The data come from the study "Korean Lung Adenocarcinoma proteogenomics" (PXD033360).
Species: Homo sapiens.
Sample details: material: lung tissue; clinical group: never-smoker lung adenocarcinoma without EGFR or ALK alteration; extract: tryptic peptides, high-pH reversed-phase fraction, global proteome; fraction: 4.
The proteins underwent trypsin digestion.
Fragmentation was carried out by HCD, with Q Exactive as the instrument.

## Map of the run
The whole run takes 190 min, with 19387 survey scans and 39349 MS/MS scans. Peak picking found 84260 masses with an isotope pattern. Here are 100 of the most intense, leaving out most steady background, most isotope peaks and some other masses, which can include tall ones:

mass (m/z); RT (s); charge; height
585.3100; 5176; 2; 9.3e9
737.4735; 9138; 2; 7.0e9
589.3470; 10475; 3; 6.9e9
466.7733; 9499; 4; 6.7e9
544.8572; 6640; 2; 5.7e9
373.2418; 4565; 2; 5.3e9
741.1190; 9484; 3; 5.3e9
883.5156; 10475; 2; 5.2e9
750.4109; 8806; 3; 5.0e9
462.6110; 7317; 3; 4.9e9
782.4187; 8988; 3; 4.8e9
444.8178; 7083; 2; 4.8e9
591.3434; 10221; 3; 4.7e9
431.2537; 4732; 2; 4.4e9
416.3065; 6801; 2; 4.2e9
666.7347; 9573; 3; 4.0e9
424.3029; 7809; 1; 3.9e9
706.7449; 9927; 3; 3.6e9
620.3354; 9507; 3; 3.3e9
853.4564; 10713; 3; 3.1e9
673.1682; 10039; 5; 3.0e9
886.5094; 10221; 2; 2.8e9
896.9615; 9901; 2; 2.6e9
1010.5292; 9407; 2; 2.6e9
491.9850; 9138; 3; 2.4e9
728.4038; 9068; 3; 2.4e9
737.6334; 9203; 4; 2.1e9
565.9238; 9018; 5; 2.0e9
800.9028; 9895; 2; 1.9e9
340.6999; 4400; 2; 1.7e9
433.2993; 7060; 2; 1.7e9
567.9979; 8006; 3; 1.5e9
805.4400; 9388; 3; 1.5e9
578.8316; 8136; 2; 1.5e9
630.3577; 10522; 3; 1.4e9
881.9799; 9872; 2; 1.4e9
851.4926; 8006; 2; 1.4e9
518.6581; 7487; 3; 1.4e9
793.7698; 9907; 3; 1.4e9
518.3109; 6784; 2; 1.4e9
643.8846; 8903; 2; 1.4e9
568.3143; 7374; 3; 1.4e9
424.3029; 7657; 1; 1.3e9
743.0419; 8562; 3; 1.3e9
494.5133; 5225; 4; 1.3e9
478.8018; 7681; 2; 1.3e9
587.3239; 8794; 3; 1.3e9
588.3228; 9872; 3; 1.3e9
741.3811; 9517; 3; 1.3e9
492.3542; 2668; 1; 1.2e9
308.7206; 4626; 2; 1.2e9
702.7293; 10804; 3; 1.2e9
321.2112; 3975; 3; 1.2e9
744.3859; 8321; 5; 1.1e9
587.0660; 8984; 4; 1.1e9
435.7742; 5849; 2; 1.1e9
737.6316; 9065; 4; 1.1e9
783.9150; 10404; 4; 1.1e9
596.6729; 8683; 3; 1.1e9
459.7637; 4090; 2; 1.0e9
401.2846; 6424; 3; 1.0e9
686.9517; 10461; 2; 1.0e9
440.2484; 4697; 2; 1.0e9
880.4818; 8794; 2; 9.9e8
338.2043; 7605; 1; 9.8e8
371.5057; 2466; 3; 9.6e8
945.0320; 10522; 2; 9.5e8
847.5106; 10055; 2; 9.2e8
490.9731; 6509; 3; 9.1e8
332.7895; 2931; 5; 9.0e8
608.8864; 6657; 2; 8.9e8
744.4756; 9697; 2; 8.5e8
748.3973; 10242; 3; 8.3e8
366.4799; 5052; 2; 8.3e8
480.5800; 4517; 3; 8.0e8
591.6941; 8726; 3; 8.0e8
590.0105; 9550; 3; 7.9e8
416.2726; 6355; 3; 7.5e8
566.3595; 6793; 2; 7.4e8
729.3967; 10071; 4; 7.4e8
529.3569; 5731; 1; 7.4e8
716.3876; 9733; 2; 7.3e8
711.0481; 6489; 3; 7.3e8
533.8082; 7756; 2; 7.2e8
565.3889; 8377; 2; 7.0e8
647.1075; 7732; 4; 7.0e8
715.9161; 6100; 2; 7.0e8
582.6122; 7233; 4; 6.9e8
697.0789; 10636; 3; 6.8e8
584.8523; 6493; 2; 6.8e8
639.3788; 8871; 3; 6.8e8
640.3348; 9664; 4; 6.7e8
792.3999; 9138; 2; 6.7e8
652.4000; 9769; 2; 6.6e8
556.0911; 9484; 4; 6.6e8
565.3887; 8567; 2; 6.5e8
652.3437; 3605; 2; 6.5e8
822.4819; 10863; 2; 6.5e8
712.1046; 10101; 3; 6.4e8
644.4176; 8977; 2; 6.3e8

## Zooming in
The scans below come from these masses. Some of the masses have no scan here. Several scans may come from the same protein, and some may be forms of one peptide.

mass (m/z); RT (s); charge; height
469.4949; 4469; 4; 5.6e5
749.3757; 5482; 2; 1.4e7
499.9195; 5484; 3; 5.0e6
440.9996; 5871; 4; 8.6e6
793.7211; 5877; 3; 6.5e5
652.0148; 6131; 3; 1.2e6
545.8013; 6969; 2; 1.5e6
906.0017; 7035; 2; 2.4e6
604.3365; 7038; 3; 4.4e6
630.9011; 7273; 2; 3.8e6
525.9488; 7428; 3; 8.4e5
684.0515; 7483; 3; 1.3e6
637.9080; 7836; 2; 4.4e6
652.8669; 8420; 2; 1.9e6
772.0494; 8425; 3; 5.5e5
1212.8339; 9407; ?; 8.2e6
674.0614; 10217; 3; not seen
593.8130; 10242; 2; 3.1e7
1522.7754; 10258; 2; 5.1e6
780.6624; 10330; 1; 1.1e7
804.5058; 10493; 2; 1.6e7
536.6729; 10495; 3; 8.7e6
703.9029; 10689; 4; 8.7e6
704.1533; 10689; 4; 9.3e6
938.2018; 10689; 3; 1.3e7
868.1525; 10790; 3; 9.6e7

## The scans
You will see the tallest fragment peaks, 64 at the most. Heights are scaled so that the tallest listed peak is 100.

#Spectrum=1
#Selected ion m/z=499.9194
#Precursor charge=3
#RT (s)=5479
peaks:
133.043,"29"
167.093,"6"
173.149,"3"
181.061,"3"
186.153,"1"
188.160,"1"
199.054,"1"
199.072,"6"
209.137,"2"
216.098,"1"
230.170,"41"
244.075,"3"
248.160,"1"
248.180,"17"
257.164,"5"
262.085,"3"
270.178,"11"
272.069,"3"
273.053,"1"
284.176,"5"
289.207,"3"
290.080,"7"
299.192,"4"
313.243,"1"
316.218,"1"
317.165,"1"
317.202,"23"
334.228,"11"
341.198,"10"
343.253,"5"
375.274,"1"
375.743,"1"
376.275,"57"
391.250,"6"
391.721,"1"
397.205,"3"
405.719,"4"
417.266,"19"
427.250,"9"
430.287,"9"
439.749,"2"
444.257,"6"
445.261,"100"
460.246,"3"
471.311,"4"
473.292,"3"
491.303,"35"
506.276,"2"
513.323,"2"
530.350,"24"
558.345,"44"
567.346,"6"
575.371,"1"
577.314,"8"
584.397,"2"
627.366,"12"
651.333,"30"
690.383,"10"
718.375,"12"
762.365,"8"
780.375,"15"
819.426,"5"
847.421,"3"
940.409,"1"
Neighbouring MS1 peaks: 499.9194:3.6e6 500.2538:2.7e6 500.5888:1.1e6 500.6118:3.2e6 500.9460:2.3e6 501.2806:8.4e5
Peak identities: imm. C(cam) 133.043; whole tag 230.170; int. C[+57.0215]E-CO 262.085; int. C[+57.0215]E-H2O 272.069; a1 289.207; int. C[+57.0215]E 290.080; y3-H2O^2+ 317.165; b1 317.202; y1 376.275; a2 417.266; b2-H2O 427.250; b2 445.261; y2-H2O 473.292; y2 491.303; a3 530.350; b3 558.345; y3 651.333; a4 690.383; b4 718.375; y4-H2O 762.365; y4 780.375; a5 819.426; b5 847.421; y5 940.409
Matches:
* [+229.1629]-SQLC[+57.0215]EC[+57.0215]DK[+229.1629] [firm, 99%]
Source protein: Phospholipase A2, membrane associated (PLA2G2A, P14555)

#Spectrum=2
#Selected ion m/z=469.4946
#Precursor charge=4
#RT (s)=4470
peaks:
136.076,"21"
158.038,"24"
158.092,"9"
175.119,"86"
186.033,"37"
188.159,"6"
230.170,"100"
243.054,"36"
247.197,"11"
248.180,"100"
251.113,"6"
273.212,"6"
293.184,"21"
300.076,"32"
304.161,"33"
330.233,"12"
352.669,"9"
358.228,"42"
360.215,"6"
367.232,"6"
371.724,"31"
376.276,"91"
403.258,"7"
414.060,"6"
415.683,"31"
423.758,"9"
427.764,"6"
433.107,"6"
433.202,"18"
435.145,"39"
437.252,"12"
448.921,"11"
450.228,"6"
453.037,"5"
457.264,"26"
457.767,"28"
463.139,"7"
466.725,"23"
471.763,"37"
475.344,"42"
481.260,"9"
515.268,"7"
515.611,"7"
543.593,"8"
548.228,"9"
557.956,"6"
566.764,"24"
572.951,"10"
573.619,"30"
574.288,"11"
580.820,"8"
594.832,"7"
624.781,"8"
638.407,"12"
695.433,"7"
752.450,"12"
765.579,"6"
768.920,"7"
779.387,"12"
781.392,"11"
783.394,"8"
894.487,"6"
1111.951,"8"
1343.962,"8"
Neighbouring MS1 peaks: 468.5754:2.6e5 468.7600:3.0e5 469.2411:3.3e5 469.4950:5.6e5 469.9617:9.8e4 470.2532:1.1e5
Peak identities: y1-NH3 158.092; y1 175.119; whole tag 230.170; y2 304.161; a1 330.233; y5^2+ 352.669; b1 358.228; b4^2+ 371.724; y3 433.202; y7^2+ 466.725; b6^2+ 471.763; b10^3+ 481.260; y4 548.228; y9^2+ 566.764
Matches:
* [+229.1629]-QLRDAEVERDEER isolated at M+1 [firm, 99%]
Source protein: Myosin-14 (MYH14, Q7Z406)

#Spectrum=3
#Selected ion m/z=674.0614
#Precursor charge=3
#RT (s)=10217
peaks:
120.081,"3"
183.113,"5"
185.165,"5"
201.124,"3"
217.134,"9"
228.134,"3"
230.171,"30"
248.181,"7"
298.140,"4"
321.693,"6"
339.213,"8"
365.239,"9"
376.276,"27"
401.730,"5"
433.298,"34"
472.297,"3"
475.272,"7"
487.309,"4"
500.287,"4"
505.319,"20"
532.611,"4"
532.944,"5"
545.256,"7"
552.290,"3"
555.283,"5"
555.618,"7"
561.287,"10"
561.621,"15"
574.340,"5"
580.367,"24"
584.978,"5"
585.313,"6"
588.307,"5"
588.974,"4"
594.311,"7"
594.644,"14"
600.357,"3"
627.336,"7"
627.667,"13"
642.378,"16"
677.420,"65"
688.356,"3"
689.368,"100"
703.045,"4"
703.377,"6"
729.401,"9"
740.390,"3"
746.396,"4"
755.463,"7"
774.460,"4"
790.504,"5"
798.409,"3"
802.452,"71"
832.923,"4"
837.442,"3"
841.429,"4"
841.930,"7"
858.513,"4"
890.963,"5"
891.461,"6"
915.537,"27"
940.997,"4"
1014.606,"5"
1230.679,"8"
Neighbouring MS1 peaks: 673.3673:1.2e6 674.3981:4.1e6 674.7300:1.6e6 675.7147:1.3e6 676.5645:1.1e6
Peak identities: imm. F 120.081; int. VT-H2O 183.113; int. VT 201.124; whole tag 230.171; y4^2+ 339.213; y1 376.276; y2 433.298; b3 475.272; b4 574.340; y3 580.367; y4 677.420; b5 689.368; a6 774.460; y5 790.504; b6 802.452; b7 915.537; b8 1014.606; b10 1230.679
Matches:
* [+229.1629]-TGSVDIIVTDLPFGK[+229.1629] [firm, 99%]
Source protein: tRNA (guanine(6)-N(2))-methyltransferase THUMP3 (THUMPD3, Q9BV44)

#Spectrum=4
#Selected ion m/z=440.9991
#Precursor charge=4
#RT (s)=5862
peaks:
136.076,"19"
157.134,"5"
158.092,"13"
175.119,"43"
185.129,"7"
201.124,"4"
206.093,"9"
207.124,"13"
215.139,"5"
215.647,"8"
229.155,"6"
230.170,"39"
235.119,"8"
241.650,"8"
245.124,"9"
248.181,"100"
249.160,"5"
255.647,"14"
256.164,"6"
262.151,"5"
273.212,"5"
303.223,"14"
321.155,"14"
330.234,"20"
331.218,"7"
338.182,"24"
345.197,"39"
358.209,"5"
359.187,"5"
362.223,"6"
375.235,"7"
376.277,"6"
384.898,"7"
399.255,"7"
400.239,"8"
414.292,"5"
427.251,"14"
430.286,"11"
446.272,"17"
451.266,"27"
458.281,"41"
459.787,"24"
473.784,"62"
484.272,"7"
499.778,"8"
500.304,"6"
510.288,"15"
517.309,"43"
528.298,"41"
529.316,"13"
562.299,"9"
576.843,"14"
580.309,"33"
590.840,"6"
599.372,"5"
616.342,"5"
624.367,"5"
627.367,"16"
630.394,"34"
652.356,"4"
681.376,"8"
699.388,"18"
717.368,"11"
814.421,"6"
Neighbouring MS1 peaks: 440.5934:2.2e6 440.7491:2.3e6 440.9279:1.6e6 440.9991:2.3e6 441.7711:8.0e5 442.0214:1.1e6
Peak identities: none
Matches: no peptide assigned

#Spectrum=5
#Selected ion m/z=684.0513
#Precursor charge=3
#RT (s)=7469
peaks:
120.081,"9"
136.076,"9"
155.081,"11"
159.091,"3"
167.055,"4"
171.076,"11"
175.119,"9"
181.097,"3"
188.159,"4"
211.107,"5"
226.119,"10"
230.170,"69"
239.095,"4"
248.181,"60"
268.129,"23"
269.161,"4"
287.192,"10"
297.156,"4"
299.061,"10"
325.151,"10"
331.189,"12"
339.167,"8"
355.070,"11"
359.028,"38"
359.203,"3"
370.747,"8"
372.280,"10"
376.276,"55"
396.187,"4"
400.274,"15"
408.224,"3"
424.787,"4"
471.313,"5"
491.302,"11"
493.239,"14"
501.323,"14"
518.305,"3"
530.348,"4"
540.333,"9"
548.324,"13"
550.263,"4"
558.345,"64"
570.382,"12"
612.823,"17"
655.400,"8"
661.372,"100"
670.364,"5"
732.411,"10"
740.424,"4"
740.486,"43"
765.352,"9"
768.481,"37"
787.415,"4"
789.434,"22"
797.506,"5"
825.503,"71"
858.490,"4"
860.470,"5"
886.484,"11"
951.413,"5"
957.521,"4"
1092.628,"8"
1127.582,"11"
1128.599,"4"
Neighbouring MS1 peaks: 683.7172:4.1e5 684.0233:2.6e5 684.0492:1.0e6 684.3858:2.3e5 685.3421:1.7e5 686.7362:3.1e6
Peak identities: int. GPA 226.119; whole tag 230.170; b1 287.192; int. PAGA 297.156; a2 372.280; y1 376.276; b2 400.274; b3 501.323; a4 530.348; b4-H2O 540.333; b4 558.345; y11^2+ 612.823; b5 655.400; a6 740.486; b6 768.481; y6-H2O 787.415; a7 797.506; b7 825.503; y10 1127.582
Matches:
* [+229.1629]-GLTGPIGPPGPAGAN[+0.9840]GEK[+229.1629] isolated at M+1 [fair, 70%]
Source protein: Collagen alpha-1(II) chain (COL2A1, P02458), if the peptide is right

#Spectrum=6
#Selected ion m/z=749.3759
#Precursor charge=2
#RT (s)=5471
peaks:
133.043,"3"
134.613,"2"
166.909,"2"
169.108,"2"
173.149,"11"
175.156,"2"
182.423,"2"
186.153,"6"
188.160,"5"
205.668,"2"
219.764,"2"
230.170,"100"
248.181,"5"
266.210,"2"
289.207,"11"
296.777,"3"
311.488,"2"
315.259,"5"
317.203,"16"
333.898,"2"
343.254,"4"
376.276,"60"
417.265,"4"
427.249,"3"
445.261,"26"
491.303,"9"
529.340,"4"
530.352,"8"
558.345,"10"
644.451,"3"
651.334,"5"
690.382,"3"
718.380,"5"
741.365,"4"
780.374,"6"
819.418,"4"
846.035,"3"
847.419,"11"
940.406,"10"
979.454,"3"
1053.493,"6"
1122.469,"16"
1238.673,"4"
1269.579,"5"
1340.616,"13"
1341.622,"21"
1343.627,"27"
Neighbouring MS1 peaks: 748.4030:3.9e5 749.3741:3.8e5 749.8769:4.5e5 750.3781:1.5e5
The same neutral mass as scan 1, at another charge and at about the same time. Recurring here: scan 1's b3, b4, b5, y1, y2, y3, y4 and y5.
Peak identities: imm. C(cam) 133.043; whole tag 230.170; a1 289.207; b1 317.203; y1 376.276; a2 417.265; b2-H2O 427.249; b2 445.261; y2 491.303; a3 530.352; b3 558.345; y3 651.334; a4 690.382; b4 718.380; y4 780.374; a5 819.418; b5 847.419; y5 940.406; y6 1053.493; b7 1122.469
Matches:
* [+229.1629]-SQLC[+57.0215]EC[+57.0215]DK[+229.1629] [firm, 99%]
Source protein: Phospholipase A2, membrane associated (PLA2G2A, P14555)

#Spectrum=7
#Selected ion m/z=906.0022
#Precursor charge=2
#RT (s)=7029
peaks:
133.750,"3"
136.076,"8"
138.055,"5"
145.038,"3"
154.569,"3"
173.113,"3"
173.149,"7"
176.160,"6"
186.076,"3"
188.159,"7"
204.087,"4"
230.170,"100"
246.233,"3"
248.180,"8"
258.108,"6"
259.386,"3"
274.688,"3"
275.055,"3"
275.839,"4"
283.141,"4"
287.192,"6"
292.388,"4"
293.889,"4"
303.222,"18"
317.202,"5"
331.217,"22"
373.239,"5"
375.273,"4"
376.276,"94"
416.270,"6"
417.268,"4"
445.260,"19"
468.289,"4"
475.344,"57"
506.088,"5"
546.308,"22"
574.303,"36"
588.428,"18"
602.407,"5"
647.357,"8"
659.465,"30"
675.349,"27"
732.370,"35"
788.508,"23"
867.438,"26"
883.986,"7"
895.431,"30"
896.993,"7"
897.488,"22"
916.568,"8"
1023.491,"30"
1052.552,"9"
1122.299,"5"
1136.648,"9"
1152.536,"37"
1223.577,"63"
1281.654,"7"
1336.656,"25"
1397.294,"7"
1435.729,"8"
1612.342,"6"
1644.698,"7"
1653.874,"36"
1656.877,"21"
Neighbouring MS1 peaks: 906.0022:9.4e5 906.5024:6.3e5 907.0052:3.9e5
Peak identities: imm. Y 136.076; whole tag 230.170; int. QE 258.108; a1 303.222; b1 331.217; y1 376.276; a2 417.268; b2 445.260; y2 475.344; a3 546.308; b3 574.303; y3 588.428; a4 647.357; y4 659.465; b4 675.349; b5 732.370; y5 788.508; a6 867.438; b6 895.431; prec-H2O^2+ 896.993; prec-NH3^2+ 897.488; y6 916.568; b7 1023.491; y8 1136.648; b8 1152.536; b9 1223.577; b10 1336.656; b11 1435.729
Matches:
* [+229.1629]-TNETGYQEAIVK[+229.1629] [firm, 99%]
Source protein: Calcium uptake protein 2, mitochondrial (MICU2, Q8IYU8)

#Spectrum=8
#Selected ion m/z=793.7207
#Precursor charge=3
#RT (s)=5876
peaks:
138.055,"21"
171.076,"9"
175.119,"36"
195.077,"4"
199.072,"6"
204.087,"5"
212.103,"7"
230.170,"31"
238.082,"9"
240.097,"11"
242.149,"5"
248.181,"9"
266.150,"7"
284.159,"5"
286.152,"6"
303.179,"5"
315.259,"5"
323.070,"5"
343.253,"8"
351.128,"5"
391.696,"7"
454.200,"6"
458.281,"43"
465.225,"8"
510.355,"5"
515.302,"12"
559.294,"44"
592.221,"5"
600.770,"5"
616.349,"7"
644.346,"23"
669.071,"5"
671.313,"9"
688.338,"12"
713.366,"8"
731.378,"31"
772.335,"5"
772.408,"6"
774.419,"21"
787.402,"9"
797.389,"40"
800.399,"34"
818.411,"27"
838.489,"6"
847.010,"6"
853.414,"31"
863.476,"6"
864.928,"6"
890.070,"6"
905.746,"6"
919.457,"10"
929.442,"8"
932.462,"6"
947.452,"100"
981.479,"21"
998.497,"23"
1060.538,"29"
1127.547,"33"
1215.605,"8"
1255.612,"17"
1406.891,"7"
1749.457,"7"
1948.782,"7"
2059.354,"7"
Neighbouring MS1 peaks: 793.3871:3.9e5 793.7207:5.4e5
Peak identities: y1 175.119; whole tag 230.170; int. LQ 242.149; y2-NH3 286.152; y2 303.179; a1 315.259; b1 343.253; b2 458.281; b3 515.302; y4 559.294; a4 616.349; b4 644.346; y5-NH3 671.313; y5 688.338; b5-H2O 713.366; b5 731.378; y6 787.402; b6-H2O 800.399; b6 818.411; a7 919.457; b7-H2O 929.442; b7 947.452; y8-CH4SO 998.497; b8 1060.538; y9-CH4SO 1127.547
Matches:
* [+229.1629]-LDGESSELQEQM[+15.9949]VEQQQR [good, 90%]
Source protein: Myosin-14 (MYH14, Q7Z406)

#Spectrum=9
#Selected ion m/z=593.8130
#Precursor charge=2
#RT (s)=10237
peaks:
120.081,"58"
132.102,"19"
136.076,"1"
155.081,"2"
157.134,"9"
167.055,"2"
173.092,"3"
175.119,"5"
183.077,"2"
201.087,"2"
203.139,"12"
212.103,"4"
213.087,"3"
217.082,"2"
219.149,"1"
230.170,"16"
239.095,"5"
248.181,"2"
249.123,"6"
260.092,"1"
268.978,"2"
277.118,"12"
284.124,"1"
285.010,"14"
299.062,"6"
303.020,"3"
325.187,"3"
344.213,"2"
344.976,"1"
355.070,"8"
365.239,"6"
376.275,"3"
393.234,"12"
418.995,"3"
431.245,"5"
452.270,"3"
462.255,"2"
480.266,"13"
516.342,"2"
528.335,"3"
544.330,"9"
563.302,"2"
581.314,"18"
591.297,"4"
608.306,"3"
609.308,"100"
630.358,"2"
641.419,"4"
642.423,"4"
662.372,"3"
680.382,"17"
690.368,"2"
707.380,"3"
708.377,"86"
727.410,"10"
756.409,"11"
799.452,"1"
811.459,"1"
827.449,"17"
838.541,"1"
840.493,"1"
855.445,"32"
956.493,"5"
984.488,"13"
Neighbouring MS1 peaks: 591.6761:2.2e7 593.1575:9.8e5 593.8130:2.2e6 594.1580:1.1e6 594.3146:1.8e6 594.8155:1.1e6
Peak identities: imm. F 120.081; y1 132.102; imm. Y 136.076; int. EA-CO 173.092; int. EA-H2O 183.077; int. EA 201.087; y2 203.139; int. SE 217.082; whole tag 230.170; int. FE-CO 249.123; int. FE 277.118; a1 365.239; b1 393.234; a2 452.270; b2-H2O 462.255; b2 480.266; a3 581.314; b3-H2O 591.297; b3 609.308; a4 680.382; b4-H2O 690.368; b4 708.377; a5 827.449; b5 855.445; a6 956.493; b6 984.488
Matches:
* [+229.1629]-YSEVFEAI [firm, 99%]
Source protein: Casein kinase II subunit alpha (CSNK2A1, P68400) (or a close relative)

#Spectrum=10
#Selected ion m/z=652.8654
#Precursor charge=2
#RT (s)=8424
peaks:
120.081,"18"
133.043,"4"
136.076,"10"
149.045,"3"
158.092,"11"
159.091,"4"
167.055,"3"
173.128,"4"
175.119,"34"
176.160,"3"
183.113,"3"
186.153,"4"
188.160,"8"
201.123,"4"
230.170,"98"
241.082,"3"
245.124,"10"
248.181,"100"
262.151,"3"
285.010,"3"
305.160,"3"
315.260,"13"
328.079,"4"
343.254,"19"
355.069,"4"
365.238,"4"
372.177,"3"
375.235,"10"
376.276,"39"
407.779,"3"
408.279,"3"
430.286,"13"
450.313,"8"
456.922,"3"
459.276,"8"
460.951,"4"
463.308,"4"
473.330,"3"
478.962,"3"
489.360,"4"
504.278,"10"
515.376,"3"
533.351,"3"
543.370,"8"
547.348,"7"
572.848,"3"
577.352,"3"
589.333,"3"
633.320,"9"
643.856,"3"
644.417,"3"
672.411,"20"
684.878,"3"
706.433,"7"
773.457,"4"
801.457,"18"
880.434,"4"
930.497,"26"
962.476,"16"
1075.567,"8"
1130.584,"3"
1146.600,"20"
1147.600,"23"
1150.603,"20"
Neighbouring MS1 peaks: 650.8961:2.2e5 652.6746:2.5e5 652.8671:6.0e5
Peak identities: y1-NH3 158.092; y1 175.119; whole tag 230.170; y2-NH3 245.124; y2 262.151; a1 315.260; b1 343.254; int. LEE 372.177; y3 375.235; b2 430.286; y4 504.278; a3 515.376; b3 543.370; y5 633.320; prec-H2O^2+ 643.856; a4 644.417; b4 672.411; a5 773.457; b5 801.457; b6 930.497; y8 962.476
Matches:
* [+229.1629]-LSLEEELSR [firm, 99%]
Source protein: Leucine-rich repeat-containing protein 45 (LRRC45, Q96CN5)

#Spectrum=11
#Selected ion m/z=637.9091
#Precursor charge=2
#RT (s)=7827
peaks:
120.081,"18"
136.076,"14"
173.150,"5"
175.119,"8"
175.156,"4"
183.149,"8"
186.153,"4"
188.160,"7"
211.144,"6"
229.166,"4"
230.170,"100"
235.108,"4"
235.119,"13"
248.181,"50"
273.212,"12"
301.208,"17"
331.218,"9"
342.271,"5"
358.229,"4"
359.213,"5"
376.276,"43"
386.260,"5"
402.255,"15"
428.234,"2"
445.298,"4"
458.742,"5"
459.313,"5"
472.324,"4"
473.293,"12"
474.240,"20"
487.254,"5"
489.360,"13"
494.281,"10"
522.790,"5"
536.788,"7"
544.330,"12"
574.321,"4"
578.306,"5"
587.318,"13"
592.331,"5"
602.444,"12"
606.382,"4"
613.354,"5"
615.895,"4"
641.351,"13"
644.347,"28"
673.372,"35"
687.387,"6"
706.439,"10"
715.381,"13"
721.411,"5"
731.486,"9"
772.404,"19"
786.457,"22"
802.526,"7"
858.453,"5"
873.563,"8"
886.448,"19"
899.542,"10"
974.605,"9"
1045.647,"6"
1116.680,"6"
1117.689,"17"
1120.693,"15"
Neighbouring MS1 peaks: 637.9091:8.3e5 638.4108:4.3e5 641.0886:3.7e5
Peak identities: whole tag 230.170; a1 273.212; b1 301.208; y1 376.276; b2 402.255; a3 445.298; b3 473.293; y2 489.360; b4 544.330; y3 602.444; b5 673.372; y4 731.486; b6 786.457; y5 802.526; y6 873.563; b7 899.542; y7 974.605
Matches:
* [+229.1629]-ATAAELLK[+229.1629] [firm, 99%]
Source protein: Serine/threonine-protein kinase PAK 4 (PAK4, O96013)

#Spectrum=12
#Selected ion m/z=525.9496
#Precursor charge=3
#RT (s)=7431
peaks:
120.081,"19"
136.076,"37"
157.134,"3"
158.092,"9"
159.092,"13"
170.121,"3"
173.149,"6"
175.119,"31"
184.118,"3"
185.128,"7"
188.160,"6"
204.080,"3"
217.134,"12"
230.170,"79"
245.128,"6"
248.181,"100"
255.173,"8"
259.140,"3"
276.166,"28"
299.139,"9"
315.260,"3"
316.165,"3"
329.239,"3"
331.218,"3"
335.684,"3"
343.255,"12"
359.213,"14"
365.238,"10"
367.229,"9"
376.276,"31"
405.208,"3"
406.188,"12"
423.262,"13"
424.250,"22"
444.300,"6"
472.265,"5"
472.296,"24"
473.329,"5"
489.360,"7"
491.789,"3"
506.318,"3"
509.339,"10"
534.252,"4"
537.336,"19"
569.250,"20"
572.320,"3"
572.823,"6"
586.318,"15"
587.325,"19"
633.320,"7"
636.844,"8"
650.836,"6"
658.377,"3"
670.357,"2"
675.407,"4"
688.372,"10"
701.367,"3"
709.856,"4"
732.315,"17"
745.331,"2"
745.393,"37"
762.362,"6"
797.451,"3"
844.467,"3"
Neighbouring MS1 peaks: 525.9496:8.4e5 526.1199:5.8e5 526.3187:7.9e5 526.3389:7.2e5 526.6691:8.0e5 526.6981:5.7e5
Peak identities: y1-NH3 158.092; imm. W 159.092; y1 175.119; whole tag 230.170; y2-NH3 259.140; y2 276.166; a1 331.218; b1 359.213; y3 405.208; a2 444.300; b5^2+ 472.265; b2 472.296; y4 534.252; b7^2+ 586.318; y5 633.320; b8^2+ 650.836; b3 658.377; b9^2+ 701.367; y6-NH3 745.331; y6 762.362; b4-NH3 797.451
Matches:
* [+229.1629]-ELWREVEETR [firm, 99%]
Source protein: Myosin-14 (MYH14, Q7Z406)

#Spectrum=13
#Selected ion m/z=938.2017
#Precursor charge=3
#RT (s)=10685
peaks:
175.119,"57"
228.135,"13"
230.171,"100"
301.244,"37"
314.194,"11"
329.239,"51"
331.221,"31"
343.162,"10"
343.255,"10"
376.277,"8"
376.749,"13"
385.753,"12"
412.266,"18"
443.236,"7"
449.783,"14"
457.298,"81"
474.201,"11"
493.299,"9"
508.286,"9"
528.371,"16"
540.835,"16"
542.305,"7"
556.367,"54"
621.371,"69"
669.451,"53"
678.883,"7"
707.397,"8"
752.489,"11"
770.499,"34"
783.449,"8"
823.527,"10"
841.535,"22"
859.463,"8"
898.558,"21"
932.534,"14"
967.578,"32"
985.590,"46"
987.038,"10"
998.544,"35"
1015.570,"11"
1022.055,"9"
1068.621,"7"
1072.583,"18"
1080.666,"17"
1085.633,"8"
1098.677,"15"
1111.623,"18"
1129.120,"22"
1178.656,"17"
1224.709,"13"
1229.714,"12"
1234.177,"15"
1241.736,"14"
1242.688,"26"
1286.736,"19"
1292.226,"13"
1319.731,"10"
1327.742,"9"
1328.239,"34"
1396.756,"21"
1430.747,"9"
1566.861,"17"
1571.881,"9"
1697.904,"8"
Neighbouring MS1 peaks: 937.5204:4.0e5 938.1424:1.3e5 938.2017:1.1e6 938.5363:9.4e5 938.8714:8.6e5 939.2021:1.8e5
Peak identities: y1 175.119; int. QV 228.135; whole tag 230.171; a1 301.244; y2-NH3 314.194; b1 329.239; y2 331.221; int. GLGD 343.162; y3-NH3 443.236; b2 457.298; y8^2+ 508.286; a3 528.371; y4-NH3 542.305; b3 556.367; y10^2+ 621.371; b4 669.451; y11^2+ 678.883; y12^2+ 707.397; b5-H2O 752.489; b5 770.499; y6-NH3 783.449; b6-H2O 823.527; b6 841.535; b7 898.558; prec-NH3^3+ 932.534; b8-H2O 967.578; b8 985.590; y8-NH3 998.544; y8 1015.570; y19^2+ 1022.055; y20^2+ 1072.583; b9-H2O 1080.666; b9 1098.677; y9-NH3 1111.623; y21^2+ 1129.120; y22^2+ 1178.656; y10-NH3 1224.709; b10 1229.714; y23-NH3^2+ 1234.177; y10 1241.736; y23^2+ 1242.688; b11 1286.736; y12-NH3 1396.756; y14-NH3 1566.861; b14 1571.881; y15-NH3 1697.904
Matches:
* [+229.1629]-VQVLTAGSLMGLGDIISQQLVERR [firm, 99%]
Source protein: Mitochondrial inner membrane protein Mpv17 (MPV17, P39210)

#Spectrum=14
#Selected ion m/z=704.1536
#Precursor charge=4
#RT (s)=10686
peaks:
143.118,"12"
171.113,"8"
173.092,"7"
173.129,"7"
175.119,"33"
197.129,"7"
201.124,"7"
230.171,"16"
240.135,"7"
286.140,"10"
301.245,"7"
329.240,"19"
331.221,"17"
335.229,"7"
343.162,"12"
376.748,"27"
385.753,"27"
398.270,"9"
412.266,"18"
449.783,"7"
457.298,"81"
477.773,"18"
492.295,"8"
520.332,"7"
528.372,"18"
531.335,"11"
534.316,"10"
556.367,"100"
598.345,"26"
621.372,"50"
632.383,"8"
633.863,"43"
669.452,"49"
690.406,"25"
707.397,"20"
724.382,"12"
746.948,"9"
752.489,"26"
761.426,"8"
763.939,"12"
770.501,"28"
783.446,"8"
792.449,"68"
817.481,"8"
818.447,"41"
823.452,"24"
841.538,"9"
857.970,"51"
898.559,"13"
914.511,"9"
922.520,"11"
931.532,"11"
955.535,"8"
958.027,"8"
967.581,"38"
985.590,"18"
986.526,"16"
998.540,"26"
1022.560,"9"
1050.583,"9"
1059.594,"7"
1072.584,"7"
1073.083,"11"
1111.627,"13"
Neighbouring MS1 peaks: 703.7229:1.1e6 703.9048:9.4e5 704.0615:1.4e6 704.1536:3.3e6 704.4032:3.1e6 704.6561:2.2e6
Peak identities: int. GL-CO 143.118; int. GL 171.113; int. TA 173.092; int. SL-CO 173.129; y1 175.119; int. SL 201.124; whole tag 230.171; int. LGD 286.140; a1 301.245; b1 329.240; y2 331.221; int. GLGD 343.162; b2 457.298; a3 528.372; b3 556.367; y10^2+ 621.372; b4 669.452; y12^2+ 707.397; b5-H2O 752.489; y13^2+ 763.939; b5 770.501; y6-NH3 783.446; y14^2+ 792.449; b6 841.538; y15^2+ 857.970; b7 898.559; y16^2+ 914.511; y17^2+ 958.027; b8-H2O 967.581; b8 985.590; y8-NH3 998.540; y20^2+ 1072.584; y20^2+ isotope 1073.083; y9-NH3 1111.627
Matches:
* [+229.1629]-VQVLTAGSLMGLGDIISQQLVERR isolated at M+1 [firm, 99%]
Source protein: Mitochondrial inner membrane protein Mpv17 (MPV17, P39210)

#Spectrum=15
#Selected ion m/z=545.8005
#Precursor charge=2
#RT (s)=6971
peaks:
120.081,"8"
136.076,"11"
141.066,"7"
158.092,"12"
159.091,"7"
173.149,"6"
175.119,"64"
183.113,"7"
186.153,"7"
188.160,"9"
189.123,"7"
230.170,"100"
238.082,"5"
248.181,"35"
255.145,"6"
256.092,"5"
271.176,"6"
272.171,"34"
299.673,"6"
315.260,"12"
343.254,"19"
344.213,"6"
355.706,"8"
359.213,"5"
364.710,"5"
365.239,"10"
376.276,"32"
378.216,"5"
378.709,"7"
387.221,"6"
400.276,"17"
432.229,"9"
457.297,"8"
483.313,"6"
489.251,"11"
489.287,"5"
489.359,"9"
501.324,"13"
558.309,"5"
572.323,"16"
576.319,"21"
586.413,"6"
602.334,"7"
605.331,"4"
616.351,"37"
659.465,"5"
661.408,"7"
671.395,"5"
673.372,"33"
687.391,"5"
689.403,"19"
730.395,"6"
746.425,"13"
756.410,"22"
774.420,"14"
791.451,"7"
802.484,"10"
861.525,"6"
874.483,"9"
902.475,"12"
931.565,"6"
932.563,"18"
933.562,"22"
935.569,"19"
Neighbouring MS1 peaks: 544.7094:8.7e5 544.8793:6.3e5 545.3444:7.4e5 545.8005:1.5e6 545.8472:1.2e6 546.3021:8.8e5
Peak identities: none
Matches: unassigned

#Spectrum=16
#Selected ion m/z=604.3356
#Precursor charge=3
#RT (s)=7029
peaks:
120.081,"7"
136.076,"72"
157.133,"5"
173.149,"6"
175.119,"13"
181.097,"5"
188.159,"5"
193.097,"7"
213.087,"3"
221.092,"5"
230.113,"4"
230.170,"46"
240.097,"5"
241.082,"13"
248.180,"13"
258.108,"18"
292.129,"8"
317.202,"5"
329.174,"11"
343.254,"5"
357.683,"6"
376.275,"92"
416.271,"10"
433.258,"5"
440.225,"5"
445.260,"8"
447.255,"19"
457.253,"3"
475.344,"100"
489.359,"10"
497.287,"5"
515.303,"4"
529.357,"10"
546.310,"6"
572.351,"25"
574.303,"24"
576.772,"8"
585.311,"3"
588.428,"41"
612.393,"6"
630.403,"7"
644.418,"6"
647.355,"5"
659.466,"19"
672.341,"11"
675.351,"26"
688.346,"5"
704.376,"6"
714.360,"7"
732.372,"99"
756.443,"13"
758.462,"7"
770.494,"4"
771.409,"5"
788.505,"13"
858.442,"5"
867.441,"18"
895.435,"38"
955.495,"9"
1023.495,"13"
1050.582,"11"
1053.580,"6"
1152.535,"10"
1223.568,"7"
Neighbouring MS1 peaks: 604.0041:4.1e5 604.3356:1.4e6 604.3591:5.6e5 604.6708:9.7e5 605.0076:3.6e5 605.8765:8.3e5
Same neutral mass as scan 7, in a different charge state and at about the same time. The peaks in common include that scan's b7, b8, b9, y1, y2, y3, y4 and y5.
Peak identities: imm. Y 136.076; int. GY-CO 193.097; int. GY 221.092; int. QE-CO 230.113; whole tag 230.170; int. QE-H2O 240.097; int. QE 258.108; int. YQ 292.129; y1 376.275; b2 445.260; y2 475.344; a3 546.310; b3 574.303; y3 588.428; a4 647.355; y4 659.466; b4 675.351; a5 704.376; b5-H2O 714.360; b5 732.372; y5-H2O 770.494; y5 788.505; a6 867.441; b6 895.435; b7 1023.495; b8 1152.535; b9 1223.568
Matches:
* [+229.1629]-TNETGYQEAIVK[+229.1629] [firm, 99%]
Source protein: Calcium uptake protein 2, mitochondrial (MICU2, Q8IYU8)

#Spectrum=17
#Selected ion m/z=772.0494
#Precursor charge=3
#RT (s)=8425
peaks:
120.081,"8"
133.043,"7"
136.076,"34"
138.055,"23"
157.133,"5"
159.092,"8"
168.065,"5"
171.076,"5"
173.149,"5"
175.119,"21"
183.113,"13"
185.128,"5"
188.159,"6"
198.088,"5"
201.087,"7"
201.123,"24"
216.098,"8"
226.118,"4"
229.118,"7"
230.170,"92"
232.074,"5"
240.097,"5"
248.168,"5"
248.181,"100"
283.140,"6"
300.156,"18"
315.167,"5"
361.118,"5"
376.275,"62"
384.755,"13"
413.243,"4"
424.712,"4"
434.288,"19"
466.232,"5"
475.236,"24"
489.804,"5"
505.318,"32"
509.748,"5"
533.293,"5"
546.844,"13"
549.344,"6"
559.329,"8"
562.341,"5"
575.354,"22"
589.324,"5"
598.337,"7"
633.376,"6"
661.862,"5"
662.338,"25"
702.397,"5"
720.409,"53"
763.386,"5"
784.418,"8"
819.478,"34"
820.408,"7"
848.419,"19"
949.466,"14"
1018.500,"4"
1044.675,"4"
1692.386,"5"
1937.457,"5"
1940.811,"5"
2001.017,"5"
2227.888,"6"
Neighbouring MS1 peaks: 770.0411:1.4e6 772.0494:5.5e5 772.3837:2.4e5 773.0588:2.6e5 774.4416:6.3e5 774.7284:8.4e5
Peak identities: imm. C(cam) 133.043; imm. W 159.092; whole tag 230.170; int. AEV 300.156; int. VSQ 315.167; int. C[+57.0215]AE 361.118; y1 376.275; y2 505.318; b3 533.293; b4-CH4SO 598.337; y3 633.376; b4 662.338; y4-H2O 702.397; y4 720.409; b5-CH4SO 784.418; y5 819.478; b5 848.419; b6 949.466
Matches:
* [+229.1629]-M[+15.9949]GVEWTSC[+57.0215]AEVVSQEK[+229.1629] [good, 90%]
Source protein: Complement C2 (C2, P06681)

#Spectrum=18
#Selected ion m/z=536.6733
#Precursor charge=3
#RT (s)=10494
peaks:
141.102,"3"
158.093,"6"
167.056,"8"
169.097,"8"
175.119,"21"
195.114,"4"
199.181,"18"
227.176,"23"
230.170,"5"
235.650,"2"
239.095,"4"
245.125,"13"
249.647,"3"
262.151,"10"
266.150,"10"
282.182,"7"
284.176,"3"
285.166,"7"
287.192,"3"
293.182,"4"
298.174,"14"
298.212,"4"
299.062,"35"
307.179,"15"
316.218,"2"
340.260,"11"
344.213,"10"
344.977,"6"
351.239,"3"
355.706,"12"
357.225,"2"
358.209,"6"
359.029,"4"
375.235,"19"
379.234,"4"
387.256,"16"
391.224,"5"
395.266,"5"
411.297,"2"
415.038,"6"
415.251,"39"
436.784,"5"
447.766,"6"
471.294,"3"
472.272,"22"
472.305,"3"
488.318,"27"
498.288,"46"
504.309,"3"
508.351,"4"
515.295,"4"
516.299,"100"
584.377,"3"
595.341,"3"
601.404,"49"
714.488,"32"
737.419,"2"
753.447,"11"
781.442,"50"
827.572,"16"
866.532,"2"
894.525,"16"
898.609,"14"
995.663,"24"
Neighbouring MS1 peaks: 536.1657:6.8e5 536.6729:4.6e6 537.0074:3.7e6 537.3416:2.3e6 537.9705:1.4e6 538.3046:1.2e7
Peak identities: int. PA-CO 141.102; y1-NH3 158.093; int. PA 169.097; y1 175.119; int. PP 195.114; int. LL-CO 199.181; int. LL 227.176; whole tag 230.170; y2-NH3 245.125; y2 262.151; int. PPA 266.150; int. PAL 282.182; b1 287.192; int. ALL 298.212; a2 316.218; int. LLL 340.260; b2 344.213; y3-H2O 357.225; y3-NH3 358.209; y3 375.235; int. PPAL 379.234; a3 387.256; int. PALL 395.266; int. ALLL 411.297; b3 415.251; y4-NH3 471.294; y4 488.318; b4-H2O 498.288; int. PALLL 508.351; b4 516.299; y5-NH3 584.377; b5-H2O 595.341; y5 601.404; y6 714.488; a7 753.447; b7 781.442; y7 827.572; a8 866.532; b8 894.525; y8 898.609; y9 995.663
Matches:
* [+229.1629]-GGATPPALLLLLSR [firm, 99%]
Source protein: Vacuolar protein sorting-associated protein 51 homolog (VPS51, Q9UID3)

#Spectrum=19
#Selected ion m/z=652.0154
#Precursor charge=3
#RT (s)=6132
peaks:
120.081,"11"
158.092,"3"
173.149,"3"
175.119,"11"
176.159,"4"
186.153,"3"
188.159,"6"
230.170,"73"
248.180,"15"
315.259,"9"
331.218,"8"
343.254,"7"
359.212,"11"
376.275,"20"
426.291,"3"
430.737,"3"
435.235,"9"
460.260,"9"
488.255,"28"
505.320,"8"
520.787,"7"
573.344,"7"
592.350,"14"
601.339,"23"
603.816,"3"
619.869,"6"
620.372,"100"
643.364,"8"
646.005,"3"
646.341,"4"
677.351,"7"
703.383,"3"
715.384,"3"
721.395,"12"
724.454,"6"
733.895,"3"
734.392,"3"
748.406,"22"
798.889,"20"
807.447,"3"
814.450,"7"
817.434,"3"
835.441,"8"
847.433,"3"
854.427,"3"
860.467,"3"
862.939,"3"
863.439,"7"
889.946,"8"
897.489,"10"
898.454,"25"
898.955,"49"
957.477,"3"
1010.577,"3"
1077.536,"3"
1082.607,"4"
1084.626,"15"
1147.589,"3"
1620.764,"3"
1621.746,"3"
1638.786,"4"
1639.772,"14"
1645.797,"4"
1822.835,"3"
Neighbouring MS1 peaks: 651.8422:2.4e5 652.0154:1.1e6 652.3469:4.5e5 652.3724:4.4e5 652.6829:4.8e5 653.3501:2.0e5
Peak identities: imm. F 120.081; whole tag 230.170; a1 331.218; b1 359.212; y1 376.275; y5-NH3^2+ 430.737; a2 460.260; b2 488.255; y2 505.320; a3 573.344; y3 592.350; b3 601.339; y8^2+ 603.816; prec-H2O^3+ 646.005; prec-NH3^3+ 646.341; y9^2+ 677.351; y4-H2O 703.383; y4 721.395; y10^2+ 733.895; y10^2+ isotope 734.392; b4 748.406; a5 807.447; b5-H2O 817.434; b5 835.441; y5-NH3 860.467; b7 1077.536
Matches:
* [+229.1629]-EEIFSQNRESEK[+229.1629] [firm, 99%]
Source protein: Myosin-14 (MYH14, Q7Z406)

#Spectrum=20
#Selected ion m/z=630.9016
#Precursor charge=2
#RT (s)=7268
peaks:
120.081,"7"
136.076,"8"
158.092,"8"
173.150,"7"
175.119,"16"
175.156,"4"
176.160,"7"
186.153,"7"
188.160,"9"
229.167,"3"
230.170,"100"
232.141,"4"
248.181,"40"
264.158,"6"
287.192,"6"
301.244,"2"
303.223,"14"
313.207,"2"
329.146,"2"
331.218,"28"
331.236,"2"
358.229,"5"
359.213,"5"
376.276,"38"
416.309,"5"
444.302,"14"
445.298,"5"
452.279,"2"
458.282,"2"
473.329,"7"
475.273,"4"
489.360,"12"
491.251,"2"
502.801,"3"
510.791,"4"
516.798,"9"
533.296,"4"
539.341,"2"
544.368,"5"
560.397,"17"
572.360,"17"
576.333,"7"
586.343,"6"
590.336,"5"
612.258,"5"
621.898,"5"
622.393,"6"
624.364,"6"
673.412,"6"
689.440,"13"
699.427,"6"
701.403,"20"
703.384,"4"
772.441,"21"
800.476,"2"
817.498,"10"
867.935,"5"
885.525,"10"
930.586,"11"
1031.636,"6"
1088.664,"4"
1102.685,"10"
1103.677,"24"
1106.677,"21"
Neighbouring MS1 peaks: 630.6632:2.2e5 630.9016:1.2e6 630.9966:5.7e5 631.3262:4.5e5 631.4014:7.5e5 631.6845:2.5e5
Peak identities: whole tag 230.170; a1 303.223; int. QEA 329.146; b1 331.218; y1 376.276; a2 416.309; b2 444.302; y2 489.360; a3 544.368; y3 560.397; b3 572.360; prec-H2O^2+ 621.898; prec-NH3^2+ 622.393; a4 673.412; y4 689.440; b4 701.403; b5 772.441; y5-NH3 800.476; y5 817.498; b6 885.525; y6 930.586
Matches:
* [+229.1629]-TLQEALK[+229.1629] [firm, 99%]
Source protein: Tetratricopeptide repeat protein 27 (TTC27, Q6P3X3) (or a close relative)

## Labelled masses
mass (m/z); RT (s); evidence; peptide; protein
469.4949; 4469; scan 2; [+229.1629]-QLRDAEVERDEER isolated at M+1; MYH14
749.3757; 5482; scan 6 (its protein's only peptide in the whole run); [+229.1629]-SQLC[+57.0215]EC[+57.0215]DK[+229.1629]; PLA2G2A (rests on one peptide)
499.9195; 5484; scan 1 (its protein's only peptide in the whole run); [+229.1629]-SQLC[+57.0215]EC[+57.0215]DK[+229.1629]; PLA2G2A (rests on one peptide)
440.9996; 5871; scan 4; unassigned; -
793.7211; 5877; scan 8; [+229.1629]-LDGESSELQEQM[+15.9949]VEQQQR; MYH14
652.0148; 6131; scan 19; [+229.1629]-EEIFSQNRESEK[+229.1629]; MYH14
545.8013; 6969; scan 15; unassigned; -
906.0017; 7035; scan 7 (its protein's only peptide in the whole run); [+229.1629]-TNETGYQEAIVK[+229.1629]; MICU2 (rests on one peptide)
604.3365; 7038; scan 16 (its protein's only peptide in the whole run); [+229.1629]-TNETGYQEAIVK[+229.1629]; MICU2 (rests on one peptide)
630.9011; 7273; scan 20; [+229.1629]-TLQEALK[+229.1629]; TTC27 (or a close relative)
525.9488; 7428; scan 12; [+229.1629]-ELWREVEETR; MYH14
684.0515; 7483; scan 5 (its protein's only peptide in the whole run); [+229.1629]-GLTGPIGPPGPAGAN[+0.9840]GEK[+229.1629] isolated at M+1 (uncertain); COL2A1, if the peptide is right (rests on one peptide)
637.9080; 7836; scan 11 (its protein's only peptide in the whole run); [+229.1629]-ATAAELLK[+229.1629]; PAK4 (rests on one peptide)
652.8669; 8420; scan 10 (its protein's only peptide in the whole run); [+229.1629]-LSLEEELSR; LRRC45 (rests on one peptide)
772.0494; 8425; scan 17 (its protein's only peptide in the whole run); [+229.1629]-M[+15.9949]GVEWTSC[+57.0215]AEVVSQEK[+229.1629]; C2 (rests on one peptide)
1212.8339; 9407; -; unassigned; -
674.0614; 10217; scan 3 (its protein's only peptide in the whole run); [+229.1629]-TGSVDIIVTDLPFGK[+229.1629]; THUMPD3 (rests on one peptide)
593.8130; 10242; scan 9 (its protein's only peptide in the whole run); [+229.1629]-YSEVFEAI; CSNK2A1 (or a close relative) (rests on one peptide)
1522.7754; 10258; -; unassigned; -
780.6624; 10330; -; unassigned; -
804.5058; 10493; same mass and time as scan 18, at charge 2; [+229.1629]-GGATPPALLLLLSR; VPS51
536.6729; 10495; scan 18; [+229.1629]-GGATPPALLLLLSR; VPS51
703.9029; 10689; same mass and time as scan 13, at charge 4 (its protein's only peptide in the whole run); [+229.1629]-VQVLTAGSLMGLGDIISQQLVERR; MPV17 (rests on one peptide)
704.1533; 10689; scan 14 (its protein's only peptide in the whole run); [+229.1629]-VQVLTAGSLMGLGDIISQQLVERR isolated at M+1; MPV17 (rests on one peptide)
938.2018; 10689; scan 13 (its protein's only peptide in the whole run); [+229.1629]-VQVLTAGSLMGLGDIISQQLVERR; MPV17 (rests on one peptide)
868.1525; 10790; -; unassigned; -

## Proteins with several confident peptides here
- Scans 2, 8, 12 and 19: 4 peptides of Myosin-14 (MYH14, Q7Z406). These scans cover residues 1077-1094, 1614-1626, 1673-1682 and 1686-1697 of its 1995 residues.